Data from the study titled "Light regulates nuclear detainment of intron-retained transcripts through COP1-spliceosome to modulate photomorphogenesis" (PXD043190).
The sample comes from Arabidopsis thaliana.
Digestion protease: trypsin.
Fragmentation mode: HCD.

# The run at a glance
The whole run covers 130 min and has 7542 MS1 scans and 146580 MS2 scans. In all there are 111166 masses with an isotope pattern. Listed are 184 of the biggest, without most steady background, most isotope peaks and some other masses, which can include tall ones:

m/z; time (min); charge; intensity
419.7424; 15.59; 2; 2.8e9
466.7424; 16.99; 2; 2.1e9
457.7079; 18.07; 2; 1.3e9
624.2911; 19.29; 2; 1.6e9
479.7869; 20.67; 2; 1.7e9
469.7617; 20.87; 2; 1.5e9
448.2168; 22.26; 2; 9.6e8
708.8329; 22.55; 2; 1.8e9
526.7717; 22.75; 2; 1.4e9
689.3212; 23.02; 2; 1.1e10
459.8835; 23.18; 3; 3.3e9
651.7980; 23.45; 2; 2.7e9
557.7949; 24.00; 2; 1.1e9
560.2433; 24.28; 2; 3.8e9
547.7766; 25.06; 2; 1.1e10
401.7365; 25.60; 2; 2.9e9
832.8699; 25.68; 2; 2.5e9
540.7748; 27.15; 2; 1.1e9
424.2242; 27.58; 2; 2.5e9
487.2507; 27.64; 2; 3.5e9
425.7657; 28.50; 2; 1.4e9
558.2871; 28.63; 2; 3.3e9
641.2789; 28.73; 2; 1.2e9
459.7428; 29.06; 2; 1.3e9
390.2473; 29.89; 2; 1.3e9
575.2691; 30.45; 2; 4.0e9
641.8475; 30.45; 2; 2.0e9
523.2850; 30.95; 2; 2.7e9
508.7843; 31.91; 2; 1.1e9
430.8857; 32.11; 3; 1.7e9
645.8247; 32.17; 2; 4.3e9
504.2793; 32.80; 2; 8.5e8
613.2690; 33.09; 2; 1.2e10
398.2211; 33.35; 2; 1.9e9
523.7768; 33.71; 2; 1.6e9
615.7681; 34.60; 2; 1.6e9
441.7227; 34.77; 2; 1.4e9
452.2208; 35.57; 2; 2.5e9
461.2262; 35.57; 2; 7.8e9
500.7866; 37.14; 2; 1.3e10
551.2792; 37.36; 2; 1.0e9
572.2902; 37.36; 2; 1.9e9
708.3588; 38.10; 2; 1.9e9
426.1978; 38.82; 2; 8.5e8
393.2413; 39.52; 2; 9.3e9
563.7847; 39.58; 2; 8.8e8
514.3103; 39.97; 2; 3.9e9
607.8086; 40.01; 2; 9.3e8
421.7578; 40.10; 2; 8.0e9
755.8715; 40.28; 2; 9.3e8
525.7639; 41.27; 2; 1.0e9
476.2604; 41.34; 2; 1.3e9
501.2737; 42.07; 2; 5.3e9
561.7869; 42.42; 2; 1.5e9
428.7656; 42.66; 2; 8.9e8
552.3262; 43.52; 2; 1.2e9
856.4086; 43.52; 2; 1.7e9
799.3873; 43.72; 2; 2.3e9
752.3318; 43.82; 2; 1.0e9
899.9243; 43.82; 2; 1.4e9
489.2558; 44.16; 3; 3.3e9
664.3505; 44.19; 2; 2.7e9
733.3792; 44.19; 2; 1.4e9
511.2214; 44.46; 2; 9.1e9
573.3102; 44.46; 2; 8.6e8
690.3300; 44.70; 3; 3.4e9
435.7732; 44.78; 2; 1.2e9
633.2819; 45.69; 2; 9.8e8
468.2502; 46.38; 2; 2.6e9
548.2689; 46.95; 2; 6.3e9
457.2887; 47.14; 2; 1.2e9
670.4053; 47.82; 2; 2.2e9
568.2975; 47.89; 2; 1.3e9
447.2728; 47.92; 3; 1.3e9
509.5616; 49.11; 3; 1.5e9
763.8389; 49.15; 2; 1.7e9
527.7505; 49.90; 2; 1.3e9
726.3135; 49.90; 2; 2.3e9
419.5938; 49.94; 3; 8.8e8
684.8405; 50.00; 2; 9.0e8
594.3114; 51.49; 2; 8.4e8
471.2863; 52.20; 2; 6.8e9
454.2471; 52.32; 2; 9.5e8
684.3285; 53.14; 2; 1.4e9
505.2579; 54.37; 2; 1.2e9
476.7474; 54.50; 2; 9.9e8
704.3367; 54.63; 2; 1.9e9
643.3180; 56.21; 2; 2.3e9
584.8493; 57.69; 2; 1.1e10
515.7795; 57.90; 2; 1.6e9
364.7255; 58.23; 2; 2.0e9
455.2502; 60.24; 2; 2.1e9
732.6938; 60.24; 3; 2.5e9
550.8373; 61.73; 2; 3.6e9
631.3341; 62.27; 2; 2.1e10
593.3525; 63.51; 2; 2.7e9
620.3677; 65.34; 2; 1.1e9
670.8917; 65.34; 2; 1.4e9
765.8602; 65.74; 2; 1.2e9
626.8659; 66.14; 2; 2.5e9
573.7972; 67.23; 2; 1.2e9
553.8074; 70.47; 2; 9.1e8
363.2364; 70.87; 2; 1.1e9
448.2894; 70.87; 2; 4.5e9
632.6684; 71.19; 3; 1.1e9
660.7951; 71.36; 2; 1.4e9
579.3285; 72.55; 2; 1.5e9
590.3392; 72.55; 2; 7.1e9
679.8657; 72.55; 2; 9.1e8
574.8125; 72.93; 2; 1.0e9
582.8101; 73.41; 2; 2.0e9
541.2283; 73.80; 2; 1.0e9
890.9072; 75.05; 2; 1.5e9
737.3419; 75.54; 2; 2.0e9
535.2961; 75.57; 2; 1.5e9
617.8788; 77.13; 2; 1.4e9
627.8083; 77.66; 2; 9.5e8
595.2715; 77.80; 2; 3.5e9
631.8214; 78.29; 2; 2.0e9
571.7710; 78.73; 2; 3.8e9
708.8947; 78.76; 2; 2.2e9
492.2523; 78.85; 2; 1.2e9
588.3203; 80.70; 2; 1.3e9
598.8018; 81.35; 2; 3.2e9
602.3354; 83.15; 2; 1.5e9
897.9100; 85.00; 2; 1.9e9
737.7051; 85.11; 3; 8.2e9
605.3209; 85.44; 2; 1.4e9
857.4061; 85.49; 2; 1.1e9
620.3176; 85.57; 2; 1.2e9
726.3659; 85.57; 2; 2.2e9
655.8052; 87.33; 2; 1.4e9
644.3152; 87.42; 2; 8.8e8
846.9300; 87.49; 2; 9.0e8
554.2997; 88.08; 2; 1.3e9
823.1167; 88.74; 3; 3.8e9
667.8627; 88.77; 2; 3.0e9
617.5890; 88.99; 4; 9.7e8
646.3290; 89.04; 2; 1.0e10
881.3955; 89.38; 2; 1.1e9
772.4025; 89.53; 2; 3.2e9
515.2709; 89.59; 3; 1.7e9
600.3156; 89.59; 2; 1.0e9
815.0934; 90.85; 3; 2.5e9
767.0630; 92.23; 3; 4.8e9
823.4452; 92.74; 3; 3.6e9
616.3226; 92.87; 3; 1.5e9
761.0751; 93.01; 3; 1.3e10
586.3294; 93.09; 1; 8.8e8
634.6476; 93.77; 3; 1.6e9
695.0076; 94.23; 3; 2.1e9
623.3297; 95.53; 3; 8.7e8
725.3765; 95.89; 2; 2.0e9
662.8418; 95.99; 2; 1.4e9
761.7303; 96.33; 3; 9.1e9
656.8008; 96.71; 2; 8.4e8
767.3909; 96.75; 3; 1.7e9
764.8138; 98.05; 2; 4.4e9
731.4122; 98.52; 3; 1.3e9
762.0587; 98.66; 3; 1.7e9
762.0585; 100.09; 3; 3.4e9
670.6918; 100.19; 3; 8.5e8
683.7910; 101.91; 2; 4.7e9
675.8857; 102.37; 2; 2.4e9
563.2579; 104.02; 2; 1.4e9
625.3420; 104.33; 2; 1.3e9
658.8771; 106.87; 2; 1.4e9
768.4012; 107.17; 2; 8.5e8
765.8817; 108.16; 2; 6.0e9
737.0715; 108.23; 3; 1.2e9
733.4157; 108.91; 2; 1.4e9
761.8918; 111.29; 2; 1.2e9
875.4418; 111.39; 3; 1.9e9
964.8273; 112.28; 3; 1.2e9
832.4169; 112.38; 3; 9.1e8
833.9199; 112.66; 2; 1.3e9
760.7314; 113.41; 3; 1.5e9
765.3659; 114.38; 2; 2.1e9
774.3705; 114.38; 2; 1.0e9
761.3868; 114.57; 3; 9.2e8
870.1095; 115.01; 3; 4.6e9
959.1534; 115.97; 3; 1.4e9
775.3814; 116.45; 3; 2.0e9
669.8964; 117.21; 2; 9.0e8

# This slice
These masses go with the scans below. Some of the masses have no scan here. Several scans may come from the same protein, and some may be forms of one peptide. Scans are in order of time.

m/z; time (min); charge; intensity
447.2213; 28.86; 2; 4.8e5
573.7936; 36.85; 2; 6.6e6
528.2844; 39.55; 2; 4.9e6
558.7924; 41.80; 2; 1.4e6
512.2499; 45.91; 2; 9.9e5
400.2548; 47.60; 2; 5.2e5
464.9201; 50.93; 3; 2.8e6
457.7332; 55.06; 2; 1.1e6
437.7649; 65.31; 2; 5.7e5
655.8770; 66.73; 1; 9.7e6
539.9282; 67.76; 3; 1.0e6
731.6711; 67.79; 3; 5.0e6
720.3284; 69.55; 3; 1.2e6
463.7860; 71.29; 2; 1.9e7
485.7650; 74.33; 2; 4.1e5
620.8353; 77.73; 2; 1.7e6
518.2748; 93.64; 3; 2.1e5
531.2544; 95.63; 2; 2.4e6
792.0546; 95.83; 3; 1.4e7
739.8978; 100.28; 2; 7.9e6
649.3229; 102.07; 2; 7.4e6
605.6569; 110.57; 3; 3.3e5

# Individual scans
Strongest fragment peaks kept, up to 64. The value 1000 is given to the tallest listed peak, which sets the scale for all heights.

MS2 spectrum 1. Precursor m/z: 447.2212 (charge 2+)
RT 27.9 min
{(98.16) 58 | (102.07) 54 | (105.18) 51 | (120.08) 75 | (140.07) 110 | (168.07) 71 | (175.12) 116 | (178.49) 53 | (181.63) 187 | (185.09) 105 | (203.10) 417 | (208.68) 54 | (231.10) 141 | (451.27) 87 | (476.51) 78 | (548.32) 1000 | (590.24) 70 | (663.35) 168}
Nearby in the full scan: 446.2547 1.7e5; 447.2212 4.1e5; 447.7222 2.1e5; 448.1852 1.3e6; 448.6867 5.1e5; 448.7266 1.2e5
Possible peptides:
* TEDPYLR (tentative)
* TEDPYIR (tentative)
The sequence fits with Ile and with Leu.
Source protein: FAD/NAD(P)-binding oxidoreductase family protein (F11F8_15, Q9SF45)
Peaks accounted for, taking the likeliest candidate:
y4: 548.32
a2: 203.10
y5: 663.35
b2: 231.10
y1: 175.12
y3: 451.27

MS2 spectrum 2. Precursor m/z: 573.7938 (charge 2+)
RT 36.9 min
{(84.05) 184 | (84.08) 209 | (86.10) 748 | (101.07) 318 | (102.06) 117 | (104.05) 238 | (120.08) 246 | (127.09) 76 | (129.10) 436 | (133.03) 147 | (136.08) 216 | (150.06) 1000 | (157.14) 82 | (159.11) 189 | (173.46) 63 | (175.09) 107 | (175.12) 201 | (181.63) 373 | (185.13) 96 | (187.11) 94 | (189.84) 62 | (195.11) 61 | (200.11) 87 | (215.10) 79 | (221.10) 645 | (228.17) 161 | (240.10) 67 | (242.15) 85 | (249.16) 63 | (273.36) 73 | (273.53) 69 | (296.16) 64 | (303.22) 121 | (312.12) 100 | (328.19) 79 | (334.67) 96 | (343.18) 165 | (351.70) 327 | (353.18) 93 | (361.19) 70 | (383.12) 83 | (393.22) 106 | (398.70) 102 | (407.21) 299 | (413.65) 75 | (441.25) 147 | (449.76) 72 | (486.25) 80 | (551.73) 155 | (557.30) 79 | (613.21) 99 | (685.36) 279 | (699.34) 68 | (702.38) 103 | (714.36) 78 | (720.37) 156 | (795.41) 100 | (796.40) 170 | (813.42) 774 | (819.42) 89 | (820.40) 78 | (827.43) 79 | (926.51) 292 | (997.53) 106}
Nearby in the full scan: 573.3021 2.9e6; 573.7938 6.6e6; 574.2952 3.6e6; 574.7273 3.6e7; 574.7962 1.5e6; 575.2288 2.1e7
Possible peptides:
* VKEEAQQLAM (firm)
Source protein: Large ribosomal subunit protein bL9c (AT9943_LOCUS12757, A0A7G2EQ94)
Peaks accounted for:
y1: 150.06
b7: 813.42
L/I immonium: 86.10
y2: 221.10
Q immonium: 101.07
b7(2+): 407.21
b8: 926.51
b6: 685.36
M immonium: 104.05
K-17 immonium: 84.08
E-18 immonium: 84.05
b7-17: 796.40
b6(2+): 343.18
b2: 228.17
E immonium: 102.06
b9: 997.53
b7-17(2+): 398.70
b7-18: 795.41
internal LA: 185.13
b6-17(2+): 334.67
internal AQ: 200.11
internal QL: 242.15
internal LA-28: 157.14
b5: 557.30

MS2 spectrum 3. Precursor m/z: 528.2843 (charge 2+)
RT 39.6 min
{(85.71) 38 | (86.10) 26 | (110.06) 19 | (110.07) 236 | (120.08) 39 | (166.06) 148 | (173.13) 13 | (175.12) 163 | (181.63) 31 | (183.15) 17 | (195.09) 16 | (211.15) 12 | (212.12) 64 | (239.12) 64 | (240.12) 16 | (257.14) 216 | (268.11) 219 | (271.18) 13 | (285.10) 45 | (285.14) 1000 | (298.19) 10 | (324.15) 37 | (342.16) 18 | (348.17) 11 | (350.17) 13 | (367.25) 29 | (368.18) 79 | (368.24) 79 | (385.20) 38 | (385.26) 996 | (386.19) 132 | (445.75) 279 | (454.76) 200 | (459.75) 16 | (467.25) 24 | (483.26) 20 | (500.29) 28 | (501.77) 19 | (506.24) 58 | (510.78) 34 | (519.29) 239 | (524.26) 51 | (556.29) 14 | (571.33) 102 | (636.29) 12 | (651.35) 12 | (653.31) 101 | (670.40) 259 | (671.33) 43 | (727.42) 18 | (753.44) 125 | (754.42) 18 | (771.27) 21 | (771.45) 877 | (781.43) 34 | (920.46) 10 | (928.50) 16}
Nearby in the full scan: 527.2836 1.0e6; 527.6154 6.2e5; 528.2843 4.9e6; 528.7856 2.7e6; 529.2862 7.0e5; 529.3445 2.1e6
Possible peptides:
* FHTVADPLR (firm)
Source protein: FAD/NAD(P)-binding oxidoreductase family protein (F11F8_15, Q9SF45)
Peaks accounted for:
b2: 285.14
y3: 385.26
y7: 771.45
y8-18(2+): 445.75
y6: 670.40
precursor-18(2+): 519.29
H immonium: 110.07
a2: 257.14
y8(2+): 454.76
y1: 175.12
b3: 386.19
y7-18: 753.44
y5: 571.33
b6-18: 653.31
y3-17: 368.24
b3-18: 368.18
internal HT: 239.12
b6: 671.33
F immonium: 120.08
y3-18: 367.25
y4: 500.29
L/I immonium: 86.10
b4-18: 467.25
y4-17: 483.26
y7-17: 754.42
y2-17: 271.18
internal PL: 211.15

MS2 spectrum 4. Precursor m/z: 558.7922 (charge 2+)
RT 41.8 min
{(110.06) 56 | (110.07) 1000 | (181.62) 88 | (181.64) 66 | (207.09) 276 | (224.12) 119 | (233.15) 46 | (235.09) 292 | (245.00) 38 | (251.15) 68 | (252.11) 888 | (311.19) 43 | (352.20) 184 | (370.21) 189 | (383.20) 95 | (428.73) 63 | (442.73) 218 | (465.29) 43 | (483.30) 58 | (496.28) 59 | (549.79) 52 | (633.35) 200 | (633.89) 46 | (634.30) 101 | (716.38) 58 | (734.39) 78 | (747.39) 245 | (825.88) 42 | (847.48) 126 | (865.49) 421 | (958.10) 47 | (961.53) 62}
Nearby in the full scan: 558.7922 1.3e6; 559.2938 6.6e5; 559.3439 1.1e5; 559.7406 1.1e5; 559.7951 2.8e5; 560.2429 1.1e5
Possible peptides:
* HNPGEVIHTL (fair)
Source protein: Electron transfer flavoprotein-ubiquinone oxidoreductase, mitochondrial (ETFQO, O22854), if the peptide is right
Peaks accounted for:
H immonium: 110.07
b2: 252.11
y8: 865.49
b2-17: 235.09
b7: 747.39
b8(2+): 442.73
internal PGEVIH: 633.35
y3: 370.21
y3-18: 352.20
y8-18: 847.48
a2: 224.12
b6: 634.30
internal PGEV: 383.20
internal IH: 251.15
y9-18: 961.53
internal PGEVI: 496.28
y4: 483.30
precursor-18(2+): 549.79
y2: 233.15
y4-18: 465.29

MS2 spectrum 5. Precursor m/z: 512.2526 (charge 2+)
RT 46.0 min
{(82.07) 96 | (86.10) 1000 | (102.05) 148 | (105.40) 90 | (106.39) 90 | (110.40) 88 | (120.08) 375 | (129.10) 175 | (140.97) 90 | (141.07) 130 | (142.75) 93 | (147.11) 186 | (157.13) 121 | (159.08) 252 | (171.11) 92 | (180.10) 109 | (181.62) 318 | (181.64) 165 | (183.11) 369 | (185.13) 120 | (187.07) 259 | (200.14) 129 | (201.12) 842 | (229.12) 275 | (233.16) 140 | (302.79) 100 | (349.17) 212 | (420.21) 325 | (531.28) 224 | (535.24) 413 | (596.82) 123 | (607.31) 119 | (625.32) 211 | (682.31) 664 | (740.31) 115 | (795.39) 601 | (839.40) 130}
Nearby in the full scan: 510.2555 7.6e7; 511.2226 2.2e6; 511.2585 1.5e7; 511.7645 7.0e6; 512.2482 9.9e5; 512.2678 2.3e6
Possible peptides:
* EVLFDASDK (firm)
Source protein: Electron transfer flavoprotein-ubiquinone oxidoreductase, mitochondrial (ETFQO, O22854)
Peaks accounted for:
L/I immonium: 86.10
a2: 201.12
y6: 682.31
y7: 795.39
y5: 535.24
F immonium: 120.08
y4: 420.21
b2: 229.12
internal DA: 187.07
internal AS: 159.08
y3: 349.17
y1: 147.11
y1-18: 129.10
a1: 102.05
internal AS-18: 141.07

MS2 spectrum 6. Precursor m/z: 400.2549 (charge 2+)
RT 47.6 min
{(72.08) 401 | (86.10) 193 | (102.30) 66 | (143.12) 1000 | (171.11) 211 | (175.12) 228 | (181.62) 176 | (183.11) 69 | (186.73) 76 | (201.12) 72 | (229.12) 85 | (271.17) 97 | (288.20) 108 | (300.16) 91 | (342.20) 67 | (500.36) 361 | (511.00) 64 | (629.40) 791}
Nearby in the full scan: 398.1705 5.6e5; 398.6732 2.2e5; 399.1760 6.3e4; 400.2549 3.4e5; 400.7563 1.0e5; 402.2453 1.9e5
Possible peptides:
* AVEVLLR (fair)
Source protein: FAD/NAD(P)-binding oxidoreductase family protein (F11F8_15, Q9SF45), if the peptide is right
Peaks accounted for:
a2: 143.12
y5: 629.40
V immonium: 72.08
y4: 500.36
y1: 175.12
b2: 171.11
L/I immonium: 86.10
y2: 288.20
y2-17: 271.17
b3: 300.16
internal VE: 229.12
internal VE-28: 201.12
internal EVL: 342.20

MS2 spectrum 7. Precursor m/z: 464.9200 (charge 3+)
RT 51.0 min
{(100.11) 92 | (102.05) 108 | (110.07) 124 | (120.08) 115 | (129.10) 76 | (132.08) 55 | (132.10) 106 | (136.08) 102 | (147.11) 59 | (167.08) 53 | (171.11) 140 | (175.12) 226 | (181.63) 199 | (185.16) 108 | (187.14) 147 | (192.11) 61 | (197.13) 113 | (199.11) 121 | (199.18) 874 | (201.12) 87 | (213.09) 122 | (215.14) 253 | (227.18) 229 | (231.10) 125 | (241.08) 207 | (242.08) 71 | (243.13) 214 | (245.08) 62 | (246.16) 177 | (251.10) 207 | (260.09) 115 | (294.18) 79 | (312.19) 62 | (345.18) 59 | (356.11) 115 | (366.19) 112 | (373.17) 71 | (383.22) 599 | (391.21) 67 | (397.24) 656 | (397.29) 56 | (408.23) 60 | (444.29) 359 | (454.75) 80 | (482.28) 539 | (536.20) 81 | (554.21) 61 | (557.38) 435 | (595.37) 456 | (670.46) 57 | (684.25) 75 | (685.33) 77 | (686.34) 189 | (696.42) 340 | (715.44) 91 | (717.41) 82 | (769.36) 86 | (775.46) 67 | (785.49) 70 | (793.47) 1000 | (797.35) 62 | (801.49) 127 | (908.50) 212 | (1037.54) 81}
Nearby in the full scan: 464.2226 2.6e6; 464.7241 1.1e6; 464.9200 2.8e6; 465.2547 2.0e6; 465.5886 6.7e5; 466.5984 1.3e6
Possible peptides:
* LLEEDPTLVHAR (firm)
Source protein: Serine/threonine-protein kinase VIK (VIK, Q9XI87)
Peaks accounted for:
y7: 793.47
a2: 199.18
y7(2+): 397.24
y3: 383.22
y4: 482.28
y5: 595.37
y6: 696.42
internal TL: 215.14
b2: 227.18
y1: 175.12
internal LE: 243.13
y8: 908.50
y2: 246.16
internal TL-28: 187.14
internal PT-28: 171.11
H immonium: 110.07
internal DP: 213.09
internal PT: 199.11
internal TL-18: 197.13
y3-17: 366.19
E immonium: 102.05
y9: 1037.54
y8(2+): 454.75
internal PTL-18: 294.18
y7-18: 775.46
internal PTL: 312.19
internal ED: 245.08
y3(2+): 192.11
Apparently also in the isolation window: GSDIIIVGR, charge 2, m/z 465.27; its peaks: b3 260.09, b4 373.17, y4 444.29, y5 557.38, y6 670.46, y7 785.49

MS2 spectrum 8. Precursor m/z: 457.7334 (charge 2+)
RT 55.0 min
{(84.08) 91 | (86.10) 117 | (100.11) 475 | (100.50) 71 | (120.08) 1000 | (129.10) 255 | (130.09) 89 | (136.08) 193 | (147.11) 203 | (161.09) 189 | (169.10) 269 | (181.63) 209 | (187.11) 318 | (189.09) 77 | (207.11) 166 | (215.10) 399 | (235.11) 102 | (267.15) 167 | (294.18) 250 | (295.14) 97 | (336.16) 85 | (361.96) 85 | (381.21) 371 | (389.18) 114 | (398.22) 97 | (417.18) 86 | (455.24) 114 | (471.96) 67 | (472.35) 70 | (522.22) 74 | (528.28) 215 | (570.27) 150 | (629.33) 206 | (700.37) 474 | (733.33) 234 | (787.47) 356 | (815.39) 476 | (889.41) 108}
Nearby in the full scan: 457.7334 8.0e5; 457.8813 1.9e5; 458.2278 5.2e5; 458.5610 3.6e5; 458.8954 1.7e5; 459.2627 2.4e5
Possible peptides:
* VDATFSFK (firm)
Source protein: Sterol carrier protein 2 (SCP2, Q9FMN0)
Peaks accounted for:
F immonium: 120.08
y7: 815.39
y6: 700.37
b2: 215.10
y3: 381.21
a2: 187.11
y1-18: 129.10
y2: 294.18
y4: 528.28
y5: 629.33
y1: 147.11
internal FS-28: 207.11
internal FS: 235.11
K-17 immonium: 84.08
y1-17: 130.09
Apparently also in the isolation window: TSFFGVYDGHGGK, charge 3, m/z 457.88; its peaks: b2 189.09, b3 336.16, y4 398.22, y5 455.24, y6 570.27, y7 733.33, y9 889.41

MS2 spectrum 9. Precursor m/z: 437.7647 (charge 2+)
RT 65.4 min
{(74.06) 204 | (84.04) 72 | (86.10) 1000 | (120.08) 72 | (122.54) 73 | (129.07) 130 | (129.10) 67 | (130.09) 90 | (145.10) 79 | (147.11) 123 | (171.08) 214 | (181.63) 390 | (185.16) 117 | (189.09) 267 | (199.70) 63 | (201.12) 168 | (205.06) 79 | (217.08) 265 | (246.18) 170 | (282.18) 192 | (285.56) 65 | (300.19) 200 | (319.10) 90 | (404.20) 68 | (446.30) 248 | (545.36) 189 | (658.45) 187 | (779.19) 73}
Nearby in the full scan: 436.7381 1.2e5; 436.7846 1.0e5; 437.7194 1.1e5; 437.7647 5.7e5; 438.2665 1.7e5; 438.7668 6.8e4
Possible peptides:
* TDLVSLVK (firm)
Source protein: Pentatricopeptide repeat-containing protein At2g18940, chloroplastic (At2g18940, O64624)
Peaks accounted for:
L/I immonium: 86.10
a2: 189.09
b2: 217.08
y4: 446.30
a1: 74.06
internal LVS: 300.19
internal LVS-18: 282.18
y5: 545.36
y6: 658.45
y2: 246.18
internal SL: 201.12
y1: 147.11
y1-17: 130.09
y1-18: 129.10

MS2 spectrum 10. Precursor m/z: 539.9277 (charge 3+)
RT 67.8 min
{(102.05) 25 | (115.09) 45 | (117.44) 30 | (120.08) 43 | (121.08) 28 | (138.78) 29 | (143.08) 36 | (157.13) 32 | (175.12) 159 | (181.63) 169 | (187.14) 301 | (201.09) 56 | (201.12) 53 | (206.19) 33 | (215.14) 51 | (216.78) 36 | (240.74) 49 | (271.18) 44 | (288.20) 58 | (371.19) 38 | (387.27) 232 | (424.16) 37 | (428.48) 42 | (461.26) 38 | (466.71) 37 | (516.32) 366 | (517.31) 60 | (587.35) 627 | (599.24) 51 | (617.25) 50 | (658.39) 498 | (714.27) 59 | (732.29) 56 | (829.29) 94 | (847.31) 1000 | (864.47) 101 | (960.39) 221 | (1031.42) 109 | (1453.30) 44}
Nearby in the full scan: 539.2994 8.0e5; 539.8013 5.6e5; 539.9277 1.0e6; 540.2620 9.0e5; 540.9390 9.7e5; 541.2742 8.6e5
Possible peptides:
* EDRTDDDLAAEVLR (firm)
Source protein: FAD/NAD(P)-binding oxidoreductase family protein (F11F8_15, Q9SF45)
Peaks accounted for:
b7: 847.31
y5: 587.35
y6: 658.39
y4: 516.32
y3: 387.27
b8: 960.39
y1: 175.12
b9: 1031.42
b7-18: 829.29
b6-18: 714.27
y2: 288.20
b6: 732.29
internal AE: 201.09
b5-18: 599.24
b5: 617.25
internal AA-28: 115.09
y2-17: 271.18
internal DLAA: 371.19
b7(2+): 424.16
internal AA: 143.08
a1: 102.05

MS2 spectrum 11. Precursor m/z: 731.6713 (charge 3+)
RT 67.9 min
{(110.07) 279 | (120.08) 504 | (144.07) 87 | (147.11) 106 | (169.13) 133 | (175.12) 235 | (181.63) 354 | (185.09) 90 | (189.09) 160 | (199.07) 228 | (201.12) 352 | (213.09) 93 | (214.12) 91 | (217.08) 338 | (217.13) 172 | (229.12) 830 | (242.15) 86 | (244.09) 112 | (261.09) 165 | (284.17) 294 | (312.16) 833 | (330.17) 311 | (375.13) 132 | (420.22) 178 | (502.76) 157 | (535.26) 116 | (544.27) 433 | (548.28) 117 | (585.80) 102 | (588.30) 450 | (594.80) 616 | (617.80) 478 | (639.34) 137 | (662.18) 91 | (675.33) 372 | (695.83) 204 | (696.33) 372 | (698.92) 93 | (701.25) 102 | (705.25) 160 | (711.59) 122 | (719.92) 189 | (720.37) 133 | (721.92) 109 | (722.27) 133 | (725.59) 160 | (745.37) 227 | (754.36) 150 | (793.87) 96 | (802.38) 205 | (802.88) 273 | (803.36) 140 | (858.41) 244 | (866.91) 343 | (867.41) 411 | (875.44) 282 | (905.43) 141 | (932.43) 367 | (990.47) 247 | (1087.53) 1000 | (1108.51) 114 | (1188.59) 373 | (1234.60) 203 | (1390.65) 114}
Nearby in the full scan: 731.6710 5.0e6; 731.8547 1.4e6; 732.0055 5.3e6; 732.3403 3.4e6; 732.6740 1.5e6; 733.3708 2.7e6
Possible peptides:
* DTLMENVSDPSHIDFAHHK (firm)
Source protein: Large ribosomal subunit protein bL9c (AT9943_LOCUS12757, A0A7G2EQ94)
Peaks accounted for:
b3-18: 312.16
internal ID: 229.12
y10(2+): 594.80
F immonium: 120.08
y15(2+) iso1: 867.41
y10: 1188.59
y16(2+): 932.43
internal ID-28: 201.12
y15(2+): 866.91
b2: 217.08
b3: 330.17
y2: 284.17
H immonium: 110.07
y14(2+) iso1: 802.88
b2-18: 199.07
y13(2+): 745.37
y14(2+): 802.38
y12(2+): 695.83
internal ME: 261.09
a2: 189.09
y8(2+): 502.76
y6: 754.36
b7: 803.36
y5: 639.34
internal MEN: 375.13
y12: 1390.65
internal EN: 244.09
y1: 147.11
y10-18(2+): 585.80
y14-17(2+): 793.87
internal DP: 213.09
internal NV: 214.12
internal PS: 185.09

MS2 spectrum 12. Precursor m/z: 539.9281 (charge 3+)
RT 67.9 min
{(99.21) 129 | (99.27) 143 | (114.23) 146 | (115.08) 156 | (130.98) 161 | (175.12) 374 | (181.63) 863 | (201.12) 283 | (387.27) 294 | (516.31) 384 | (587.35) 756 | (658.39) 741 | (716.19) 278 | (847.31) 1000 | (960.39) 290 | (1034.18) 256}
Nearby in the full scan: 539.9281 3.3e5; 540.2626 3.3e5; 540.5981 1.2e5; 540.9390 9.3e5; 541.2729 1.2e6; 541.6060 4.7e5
Same precursor as scan 10 and at about the same time. Shared peaks include that scan's b7, b8, y1, y3, y4, y5 and y6.
Possible peptides:
* EDRTDDDLAAEVLR (good)
Source protein: FAD/NAD(P)-binding oxidoreductase family protein (F11F8_15, Q9SF45)
Peaks accounted for:
b7: 847.31
y5: 587.35
y6: 658.39
y4: 516.31
y1: 175.12
y3: 387.27
b8: 960.39

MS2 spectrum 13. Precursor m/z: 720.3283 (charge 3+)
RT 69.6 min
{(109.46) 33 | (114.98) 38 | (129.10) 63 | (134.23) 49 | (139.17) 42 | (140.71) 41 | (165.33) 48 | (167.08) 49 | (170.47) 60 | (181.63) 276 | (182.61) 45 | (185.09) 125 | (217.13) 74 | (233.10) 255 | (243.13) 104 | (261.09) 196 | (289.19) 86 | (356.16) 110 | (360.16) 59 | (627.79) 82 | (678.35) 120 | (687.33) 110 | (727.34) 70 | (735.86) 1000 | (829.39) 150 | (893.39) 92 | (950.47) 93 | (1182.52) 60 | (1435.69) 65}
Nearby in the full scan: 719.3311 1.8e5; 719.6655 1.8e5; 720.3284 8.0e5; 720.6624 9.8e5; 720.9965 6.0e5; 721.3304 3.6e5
Possible peptides:
* EMLEGEPPFANHEPYEAAK (good)
Source protein: Serine/threonine-protein kinase VIK (VIK, Q9XI87)
Peaks accounted for:
y13(2+): 735.86
a2: 233.10
b2: 261.09
y6: 678.35
y12(2+): 687.33
b3-18: 356.16
internal LE: 243.13
y3: 289.19
y13-17(2+): 727.34
y1-18: 129.10

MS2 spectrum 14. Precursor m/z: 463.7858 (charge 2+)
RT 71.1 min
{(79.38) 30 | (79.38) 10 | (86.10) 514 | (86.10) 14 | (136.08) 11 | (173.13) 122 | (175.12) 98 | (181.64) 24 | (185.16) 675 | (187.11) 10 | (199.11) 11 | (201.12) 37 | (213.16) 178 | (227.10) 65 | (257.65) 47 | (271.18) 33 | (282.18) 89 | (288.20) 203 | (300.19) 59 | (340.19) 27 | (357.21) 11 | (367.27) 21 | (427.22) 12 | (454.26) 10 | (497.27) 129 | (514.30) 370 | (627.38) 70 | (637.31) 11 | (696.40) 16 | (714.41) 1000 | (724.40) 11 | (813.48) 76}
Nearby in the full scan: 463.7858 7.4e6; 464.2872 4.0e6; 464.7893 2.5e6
Possible peptides:
* LVSLPEIR (firm)
Source protein: Large ribosomal subunit protein bL9c (AT9943_LOCUS12757, A0A7G2EQ94)
Peaks accounted for:
y6: 714.41
a2: 185.16
L/I immonium: 86.10
y4: 514.30
y2: 288.20
b2: 213.16
y4-17: 497.27
internal SL-28: 173.13
y1: 175.12
b3-18: 282.18
y7: 813.48
y5: 627.38
internal PE: 227.10
b3: 300.19
y4(2+): 257.65
internal SL: 201.12
y2-17: 271.18
internal LPE: 340.19
y6-18: 696.40
internal PE-28: 199.11
internal VS: 187.11

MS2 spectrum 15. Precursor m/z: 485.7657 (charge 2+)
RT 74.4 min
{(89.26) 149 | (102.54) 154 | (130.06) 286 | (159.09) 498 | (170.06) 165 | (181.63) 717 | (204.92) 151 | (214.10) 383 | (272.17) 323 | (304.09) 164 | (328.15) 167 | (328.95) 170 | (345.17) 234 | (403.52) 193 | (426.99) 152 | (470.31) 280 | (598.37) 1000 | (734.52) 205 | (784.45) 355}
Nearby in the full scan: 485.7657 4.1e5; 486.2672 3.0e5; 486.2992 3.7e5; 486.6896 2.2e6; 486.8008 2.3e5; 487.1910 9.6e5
Possible peptides:
* WWQVVPR (firm)
Source protein: Large ribosomal subunit protein bL9c (AT9943_LOCUS12757, A0A7G2EQ94)
Peaks accounted for:
y5: 598.37
W immonium: 159.09
y6: 784.45
y2: 272.17
y4: 470.31
a2: 345.17

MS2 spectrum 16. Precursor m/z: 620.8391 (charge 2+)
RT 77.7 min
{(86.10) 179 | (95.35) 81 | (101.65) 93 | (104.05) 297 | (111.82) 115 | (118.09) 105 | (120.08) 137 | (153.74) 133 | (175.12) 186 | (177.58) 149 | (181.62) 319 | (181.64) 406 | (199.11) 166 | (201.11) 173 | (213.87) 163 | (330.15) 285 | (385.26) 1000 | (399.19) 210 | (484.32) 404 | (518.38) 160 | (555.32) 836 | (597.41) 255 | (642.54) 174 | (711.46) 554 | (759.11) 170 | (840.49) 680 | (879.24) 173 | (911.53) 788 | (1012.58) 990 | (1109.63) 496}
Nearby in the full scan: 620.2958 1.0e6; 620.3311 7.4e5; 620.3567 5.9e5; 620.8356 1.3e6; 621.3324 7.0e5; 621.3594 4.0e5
Possible peptides:
* MPTAENLVPIR (firm)
Source protein: Chromatin structure-remodeling complex protein BSH (BSH, P93045)
Peaks accounted for:
y3: 385.26
y9: 1012.58
y10(2+): 555.32
y8: 911.53
y7: 840.49
y6: 711.46
y10: 1109.63
y4: 484.32
M immonium: 104.05
b3: 330.15
y5: 597.41
internal PTAE: 399.19
y1: 175.12
L/I immonium: 86.10
a2: 201.11
internal PT: 199.11

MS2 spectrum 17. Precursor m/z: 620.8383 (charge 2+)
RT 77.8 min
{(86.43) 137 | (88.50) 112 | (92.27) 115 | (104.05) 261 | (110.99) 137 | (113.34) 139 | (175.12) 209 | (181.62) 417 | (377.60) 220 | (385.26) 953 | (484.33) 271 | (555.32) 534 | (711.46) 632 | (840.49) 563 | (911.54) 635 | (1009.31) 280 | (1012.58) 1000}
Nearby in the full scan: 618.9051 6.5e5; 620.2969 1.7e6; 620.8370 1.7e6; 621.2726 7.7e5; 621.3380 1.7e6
The same precursor as scan 16 and at about the same time. Recurring here: scan 16's y1, y3, y4, y6, y7, y8, y9 and y10(2+).
Possible peptides:
* MPTAENLVPIR (firm)
Source protein: Chromatin structure-remodeling complex protein BSH (BSH, P93045)
Peaks accounted for:
y9: 1012.58
y3: 385.26
y8: 911.54
y6: 711.46
y7: 840.49
y10(2+): 555.32
y4: 484.33
M immonium: 104.05
y1: 175.12

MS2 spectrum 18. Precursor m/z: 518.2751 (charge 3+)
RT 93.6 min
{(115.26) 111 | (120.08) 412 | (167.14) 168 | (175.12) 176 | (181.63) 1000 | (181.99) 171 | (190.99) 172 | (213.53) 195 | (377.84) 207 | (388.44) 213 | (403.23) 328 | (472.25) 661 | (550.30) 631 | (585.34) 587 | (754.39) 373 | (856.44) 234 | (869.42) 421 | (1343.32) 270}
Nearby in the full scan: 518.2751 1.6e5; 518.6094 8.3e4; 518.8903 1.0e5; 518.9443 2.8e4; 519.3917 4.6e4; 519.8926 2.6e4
Possible peptides:
* VRTDIVDGFFLDR (firm)
Source protein: FAD/NAD(P)-binding oxidoreductase family protein (F11F8_15, Q9SF45)
Peaks accounted for:
b4: 472.25
y4: 550.30
b5: 585.34
y7: 869.42
b2-17(2+): 120.08
y6: 754.39
y3: 403.23
b8: 856.44
y1: 175.12

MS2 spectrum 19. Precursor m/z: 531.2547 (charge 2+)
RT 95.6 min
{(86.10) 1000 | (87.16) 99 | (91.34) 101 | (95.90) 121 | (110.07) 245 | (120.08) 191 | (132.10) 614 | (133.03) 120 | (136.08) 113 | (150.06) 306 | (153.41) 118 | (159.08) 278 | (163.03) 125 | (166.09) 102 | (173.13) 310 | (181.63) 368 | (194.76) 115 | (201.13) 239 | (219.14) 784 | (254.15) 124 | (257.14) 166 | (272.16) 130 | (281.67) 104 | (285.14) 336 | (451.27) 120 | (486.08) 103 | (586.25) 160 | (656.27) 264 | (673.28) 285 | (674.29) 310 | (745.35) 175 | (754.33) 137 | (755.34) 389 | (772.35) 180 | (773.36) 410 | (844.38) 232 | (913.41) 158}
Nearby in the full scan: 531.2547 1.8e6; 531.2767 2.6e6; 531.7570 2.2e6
Possible peptides:
* HFWDSVASL (firm)
Source protein: FAD/NAD(P)-binding oxidoreductase family protein (F11F8_15, Q9SF45)
Peaks accounted for:
L/I immonium: 86.10
y2: 219.14
y1: 132.10
b2: 285.14
b5: 673.28
internal AS: 159.08
H immonium: 110.07
y2-18: 201.13
F immonium: 120.08
b6: 772.35
a2: 257.14
b4: 586.25
y3-18: 272.16

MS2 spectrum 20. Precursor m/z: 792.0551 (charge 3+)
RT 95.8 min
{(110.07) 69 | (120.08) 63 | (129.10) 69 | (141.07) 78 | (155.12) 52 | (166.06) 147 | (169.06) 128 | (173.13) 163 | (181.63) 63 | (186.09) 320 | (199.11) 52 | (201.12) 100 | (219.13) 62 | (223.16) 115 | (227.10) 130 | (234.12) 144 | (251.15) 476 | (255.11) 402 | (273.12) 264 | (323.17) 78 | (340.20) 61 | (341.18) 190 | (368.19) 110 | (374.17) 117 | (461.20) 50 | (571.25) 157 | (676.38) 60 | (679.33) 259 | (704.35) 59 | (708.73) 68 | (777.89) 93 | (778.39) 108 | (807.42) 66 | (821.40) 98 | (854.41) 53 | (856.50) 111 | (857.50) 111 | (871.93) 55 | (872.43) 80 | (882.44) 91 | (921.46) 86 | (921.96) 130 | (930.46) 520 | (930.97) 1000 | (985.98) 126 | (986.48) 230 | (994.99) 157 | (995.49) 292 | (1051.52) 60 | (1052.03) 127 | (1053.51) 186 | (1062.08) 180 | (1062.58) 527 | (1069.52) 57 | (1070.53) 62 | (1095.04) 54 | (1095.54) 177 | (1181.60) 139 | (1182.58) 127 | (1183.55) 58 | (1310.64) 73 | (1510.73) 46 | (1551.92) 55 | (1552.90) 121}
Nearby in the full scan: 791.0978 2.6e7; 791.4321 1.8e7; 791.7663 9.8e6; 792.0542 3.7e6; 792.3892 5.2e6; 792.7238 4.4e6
Possible peptides:
* ANSIEPPRLPDDFDKPEFSTV (good)
Source protein: Large ribosomal subunit protein bL9c (AT9943_LOCUS12757, A0A7G2EQ94)
Peaks accounted for:
y16(2+) iso1: 930.97
y16(2+): 930.46
b3-18: 255.11
b2: 186.09
y17(2+) iso1: 995.49
b3: 273.12
y6: 679.33
y17-18(2+) iso1: 986.48
internal DKP: 341.18
y17(2+): 994.99
y16-18(2+) iso1: 921.96
b2-17: 169.06
y18(2+) iso1: 1052.03
y17-18(2+): 985.98
internal PEF: 374.17
b4-18: 368.19
y2-18: 201.12
y16-18(2+): 921.46
y7: 807.42
F immonium: 120.08
y2: 219.13
y9 iso1: 1070.53
internal PPRLPD: 676.38
y18(2+): 1051.52
y9: 1069.52
y19(2+): 1095.04
internal PEFS: 461.20

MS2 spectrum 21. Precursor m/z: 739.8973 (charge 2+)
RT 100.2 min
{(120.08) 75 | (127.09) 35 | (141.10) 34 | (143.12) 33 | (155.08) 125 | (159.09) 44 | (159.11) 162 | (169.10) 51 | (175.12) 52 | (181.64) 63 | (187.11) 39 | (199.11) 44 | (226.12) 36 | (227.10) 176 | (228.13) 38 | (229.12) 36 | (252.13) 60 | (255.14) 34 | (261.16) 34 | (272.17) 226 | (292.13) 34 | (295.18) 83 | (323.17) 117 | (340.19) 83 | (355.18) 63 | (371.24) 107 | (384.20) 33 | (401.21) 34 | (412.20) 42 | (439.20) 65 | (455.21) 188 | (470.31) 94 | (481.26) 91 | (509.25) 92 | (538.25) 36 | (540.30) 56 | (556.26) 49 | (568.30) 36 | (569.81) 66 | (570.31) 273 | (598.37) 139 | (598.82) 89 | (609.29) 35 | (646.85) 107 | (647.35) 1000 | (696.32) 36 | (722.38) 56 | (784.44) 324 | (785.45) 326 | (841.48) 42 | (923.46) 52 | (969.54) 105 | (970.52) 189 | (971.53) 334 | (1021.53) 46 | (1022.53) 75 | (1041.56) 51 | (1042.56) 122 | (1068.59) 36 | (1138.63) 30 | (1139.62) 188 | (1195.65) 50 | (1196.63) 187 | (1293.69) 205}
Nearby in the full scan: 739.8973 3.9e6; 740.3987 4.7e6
Compared with scan 15, this peptide measures about 508.26 Da heavier. The peaks in common include scan 15's y2, y4, y5 and y6.
Possible peptides:
* SVPGPAWWQVVPR (firm)
Source protein: Large ribosomal subunit protein bL9c (AT9943_LOCUS12757, A0A7G2EQ94)
Peaks accounted for:
y6 iso1: 785.45
y6: 784.44
y2: 272.17
y7: 970.52
a2: 159.11
y5: 598.37
b4-18: 323.17
y11(2+): 646.85
y3: 371.24
y4: 470.31
internal PGPAW: 509.25
y9(2+): 569.81
internal PAW: 355.18
internal PGP: 252.13
y1: 175.12
b2-18: 169.10
y8: 1041.56
W immonium: 159.09
internal GPAW: 412.20
b2: 187.11
internal GPA: 226.12
y2-17: 255.14

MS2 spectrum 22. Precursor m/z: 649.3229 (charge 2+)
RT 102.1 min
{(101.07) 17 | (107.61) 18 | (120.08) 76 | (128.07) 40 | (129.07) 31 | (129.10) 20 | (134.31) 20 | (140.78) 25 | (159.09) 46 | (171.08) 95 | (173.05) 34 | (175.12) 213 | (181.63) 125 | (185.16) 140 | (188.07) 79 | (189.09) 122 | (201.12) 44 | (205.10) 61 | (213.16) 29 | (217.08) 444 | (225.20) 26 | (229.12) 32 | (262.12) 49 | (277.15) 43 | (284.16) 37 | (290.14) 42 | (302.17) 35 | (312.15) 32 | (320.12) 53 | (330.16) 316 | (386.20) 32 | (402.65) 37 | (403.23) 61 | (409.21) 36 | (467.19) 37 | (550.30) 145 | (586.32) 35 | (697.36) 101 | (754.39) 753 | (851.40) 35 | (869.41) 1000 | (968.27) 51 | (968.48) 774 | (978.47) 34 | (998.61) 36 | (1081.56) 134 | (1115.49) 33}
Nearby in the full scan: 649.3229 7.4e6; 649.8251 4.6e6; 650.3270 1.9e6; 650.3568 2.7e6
Against scan 18, the neutral mass is about 255.17 Da lighter. Shared peaks include that scan's y1, y3, y4, y6 and y7. Shifted by that mass: that scan's b4 to 217.08 (b2 here), b5 to 330.16 (b3 here).
Possible peptides:
* TDIVDGFFLDR (firm)
Source protein: FAD/NAD(P)-binding oxidoreductase family protein (F11F8_15, Q9SF45)
Peaks accounted for:
y7: 869.41
y8: 968.48
y6: 754.39
b2: 217.08
b3: 330.16
y1: 175.12
y4: 550.30
internal IV-28: 185.16
y9: 1081.56
a2: 189.09
y5: 697.36
F immonium: 120.08
internal GF: 205.10
y3: 403.23
internal DGF: 320.12
internal DI-28: 201.12
y2: 290.14
internal DGFF: 467.19
a3: 302.17
y7-18: 851.40
internal DG: 173.05
b3-18: 312.15
internal DI: 229.12
y3-17: 386.20
internal IV: 213.16

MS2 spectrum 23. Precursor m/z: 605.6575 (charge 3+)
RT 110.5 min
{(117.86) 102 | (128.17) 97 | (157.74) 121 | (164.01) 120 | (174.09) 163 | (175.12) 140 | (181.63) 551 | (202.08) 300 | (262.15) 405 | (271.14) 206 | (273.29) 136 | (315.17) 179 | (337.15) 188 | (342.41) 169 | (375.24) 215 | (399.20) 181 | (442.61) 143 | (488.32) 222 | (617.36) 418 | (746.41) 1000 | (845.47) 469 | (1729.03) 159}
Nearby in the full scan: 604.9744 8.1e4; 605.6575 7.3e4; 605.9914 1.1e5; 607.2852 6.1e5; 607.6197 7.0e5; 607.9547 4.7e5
Possible peptides:
* NSLSGIVGNQVEELLSR (firm)
Source protein: Homer protein (AXX17_At4g27900, A0A178UWF6)
Peaks accounted for:
y6: 746.41
y7: 845.47
y5: 617.36
y2: 262.15
b2: 202.08
y4: 488.32
y3: 375.24
internal VGN: 271.14
internal VGNQ: 399.20
b3: 315.17
a2: 174.09
y1: 175.12

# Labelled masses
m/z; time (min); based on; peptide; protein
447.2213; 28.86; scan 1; TEDPYLR (I or L uncertain); FAD/NAD(P)-binding oxidoreductase family protein (Q9SF45)
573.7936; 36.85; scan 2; VKEEAQQLAM; Large ribosomal subunit protein bL9c (A0A7G2EQ94)
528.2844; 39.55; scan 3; FHTVADPLR; FAD/NAD(P)-binding oxidoreductase family protein (Q9SF45)
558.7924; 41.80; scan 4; HNPGEVIHTL (uncertain); ETFQO, if the peptide is right
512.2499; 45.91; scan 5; EVLFDASDK; ETFQO
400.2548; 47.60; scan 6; AVEVLLR (uncertain); FAD/NAD(P)-binding oxidoreductase family protein (Q9SF45), if the peptide is right
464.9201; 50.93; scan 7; LLEEDPTLVHAR; VIK
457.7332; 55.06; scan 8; VDATFSFK; SCP2
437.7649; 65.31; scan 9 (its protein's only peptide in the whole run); TDLVSLVK; At2g18940 (rests on one peptide)
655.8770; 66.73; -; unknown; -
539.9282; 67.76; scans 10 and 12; EDRTDDDLAAEVLR; FAD/NAD(P)-binding oxidoreductase family protein (Q9SF45)
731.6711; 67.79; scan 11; DTLMENVSDPSHIDFAHHK; Large ribosomal subunit protein bL9c (A0A7G2EQ94)
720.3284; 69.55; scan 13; EMLEGEPPFANHEPYEAAK; VIK
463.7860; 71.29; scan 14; LVSLPEIR; Large ribosomal subunit protein bL9c (A0A7G2EQ94)
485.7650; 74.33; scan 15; WWQVVPR; Large ribosomal subunit protein bL9c (A0A7G2EQ94)
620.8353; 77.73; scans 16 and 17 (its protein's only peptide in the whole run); MPTAENLVPIR; BSH (rests on one peptide)
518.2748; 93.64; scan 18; VRTDIVDGFFLDR; FAD/NAD(P)-binding oxidoreductase family protein (Q9SF45)
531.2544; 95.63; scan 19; HFWDSVASL; FAD/NAD(P)-binding oxidoreductase family protein (Q9SF45)
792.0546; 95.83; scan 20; ANSIEPPRLPDDFDKPEFSTV; Large ribosomal subunit protein bL9c (A0A7G2EQ94)
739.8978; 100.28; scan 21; SVPGPAWWQVVPR; Large ribosomal subunit protein bL9c (A0A7G2EQ94)
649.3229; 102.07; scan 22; TDIVDGFFLDR; FAD/NAD(P)-binding oxidoreductase family protein (Q9SF45)
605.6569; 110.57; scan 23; NSLSGIVGNQVEELLSR; Homer protein (A0A178UWF6)

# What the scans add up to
- Scans 1, 3, 10, 12, 18, 19 and 22: 6 peptides of FAD/NAD(P)-binding oxidoreductase family protein (F11F8_15, Q9SF45). These scans cover residues 37-43, 85-97, 135-152 and 385-398 of its 477 residues. Scan 6 may belong here too.
- Scans 2, 11, 14, 15, 20 and 21: 6 peptides of Large ribosomal subunit protein bL9c (AT9943_LOCUS12757, A0A7G2EQ94). These scans cover residues 517-537, 548-566, 657-669, 934-943 and 988-995 of its 1021 residues.
- Scans 7 and 13: 2 peptides of Serine/threonine-protein kinase VIK (VIK, Q9XI87). These scans cover residues 56-67 and 358-376 of its 438 residues.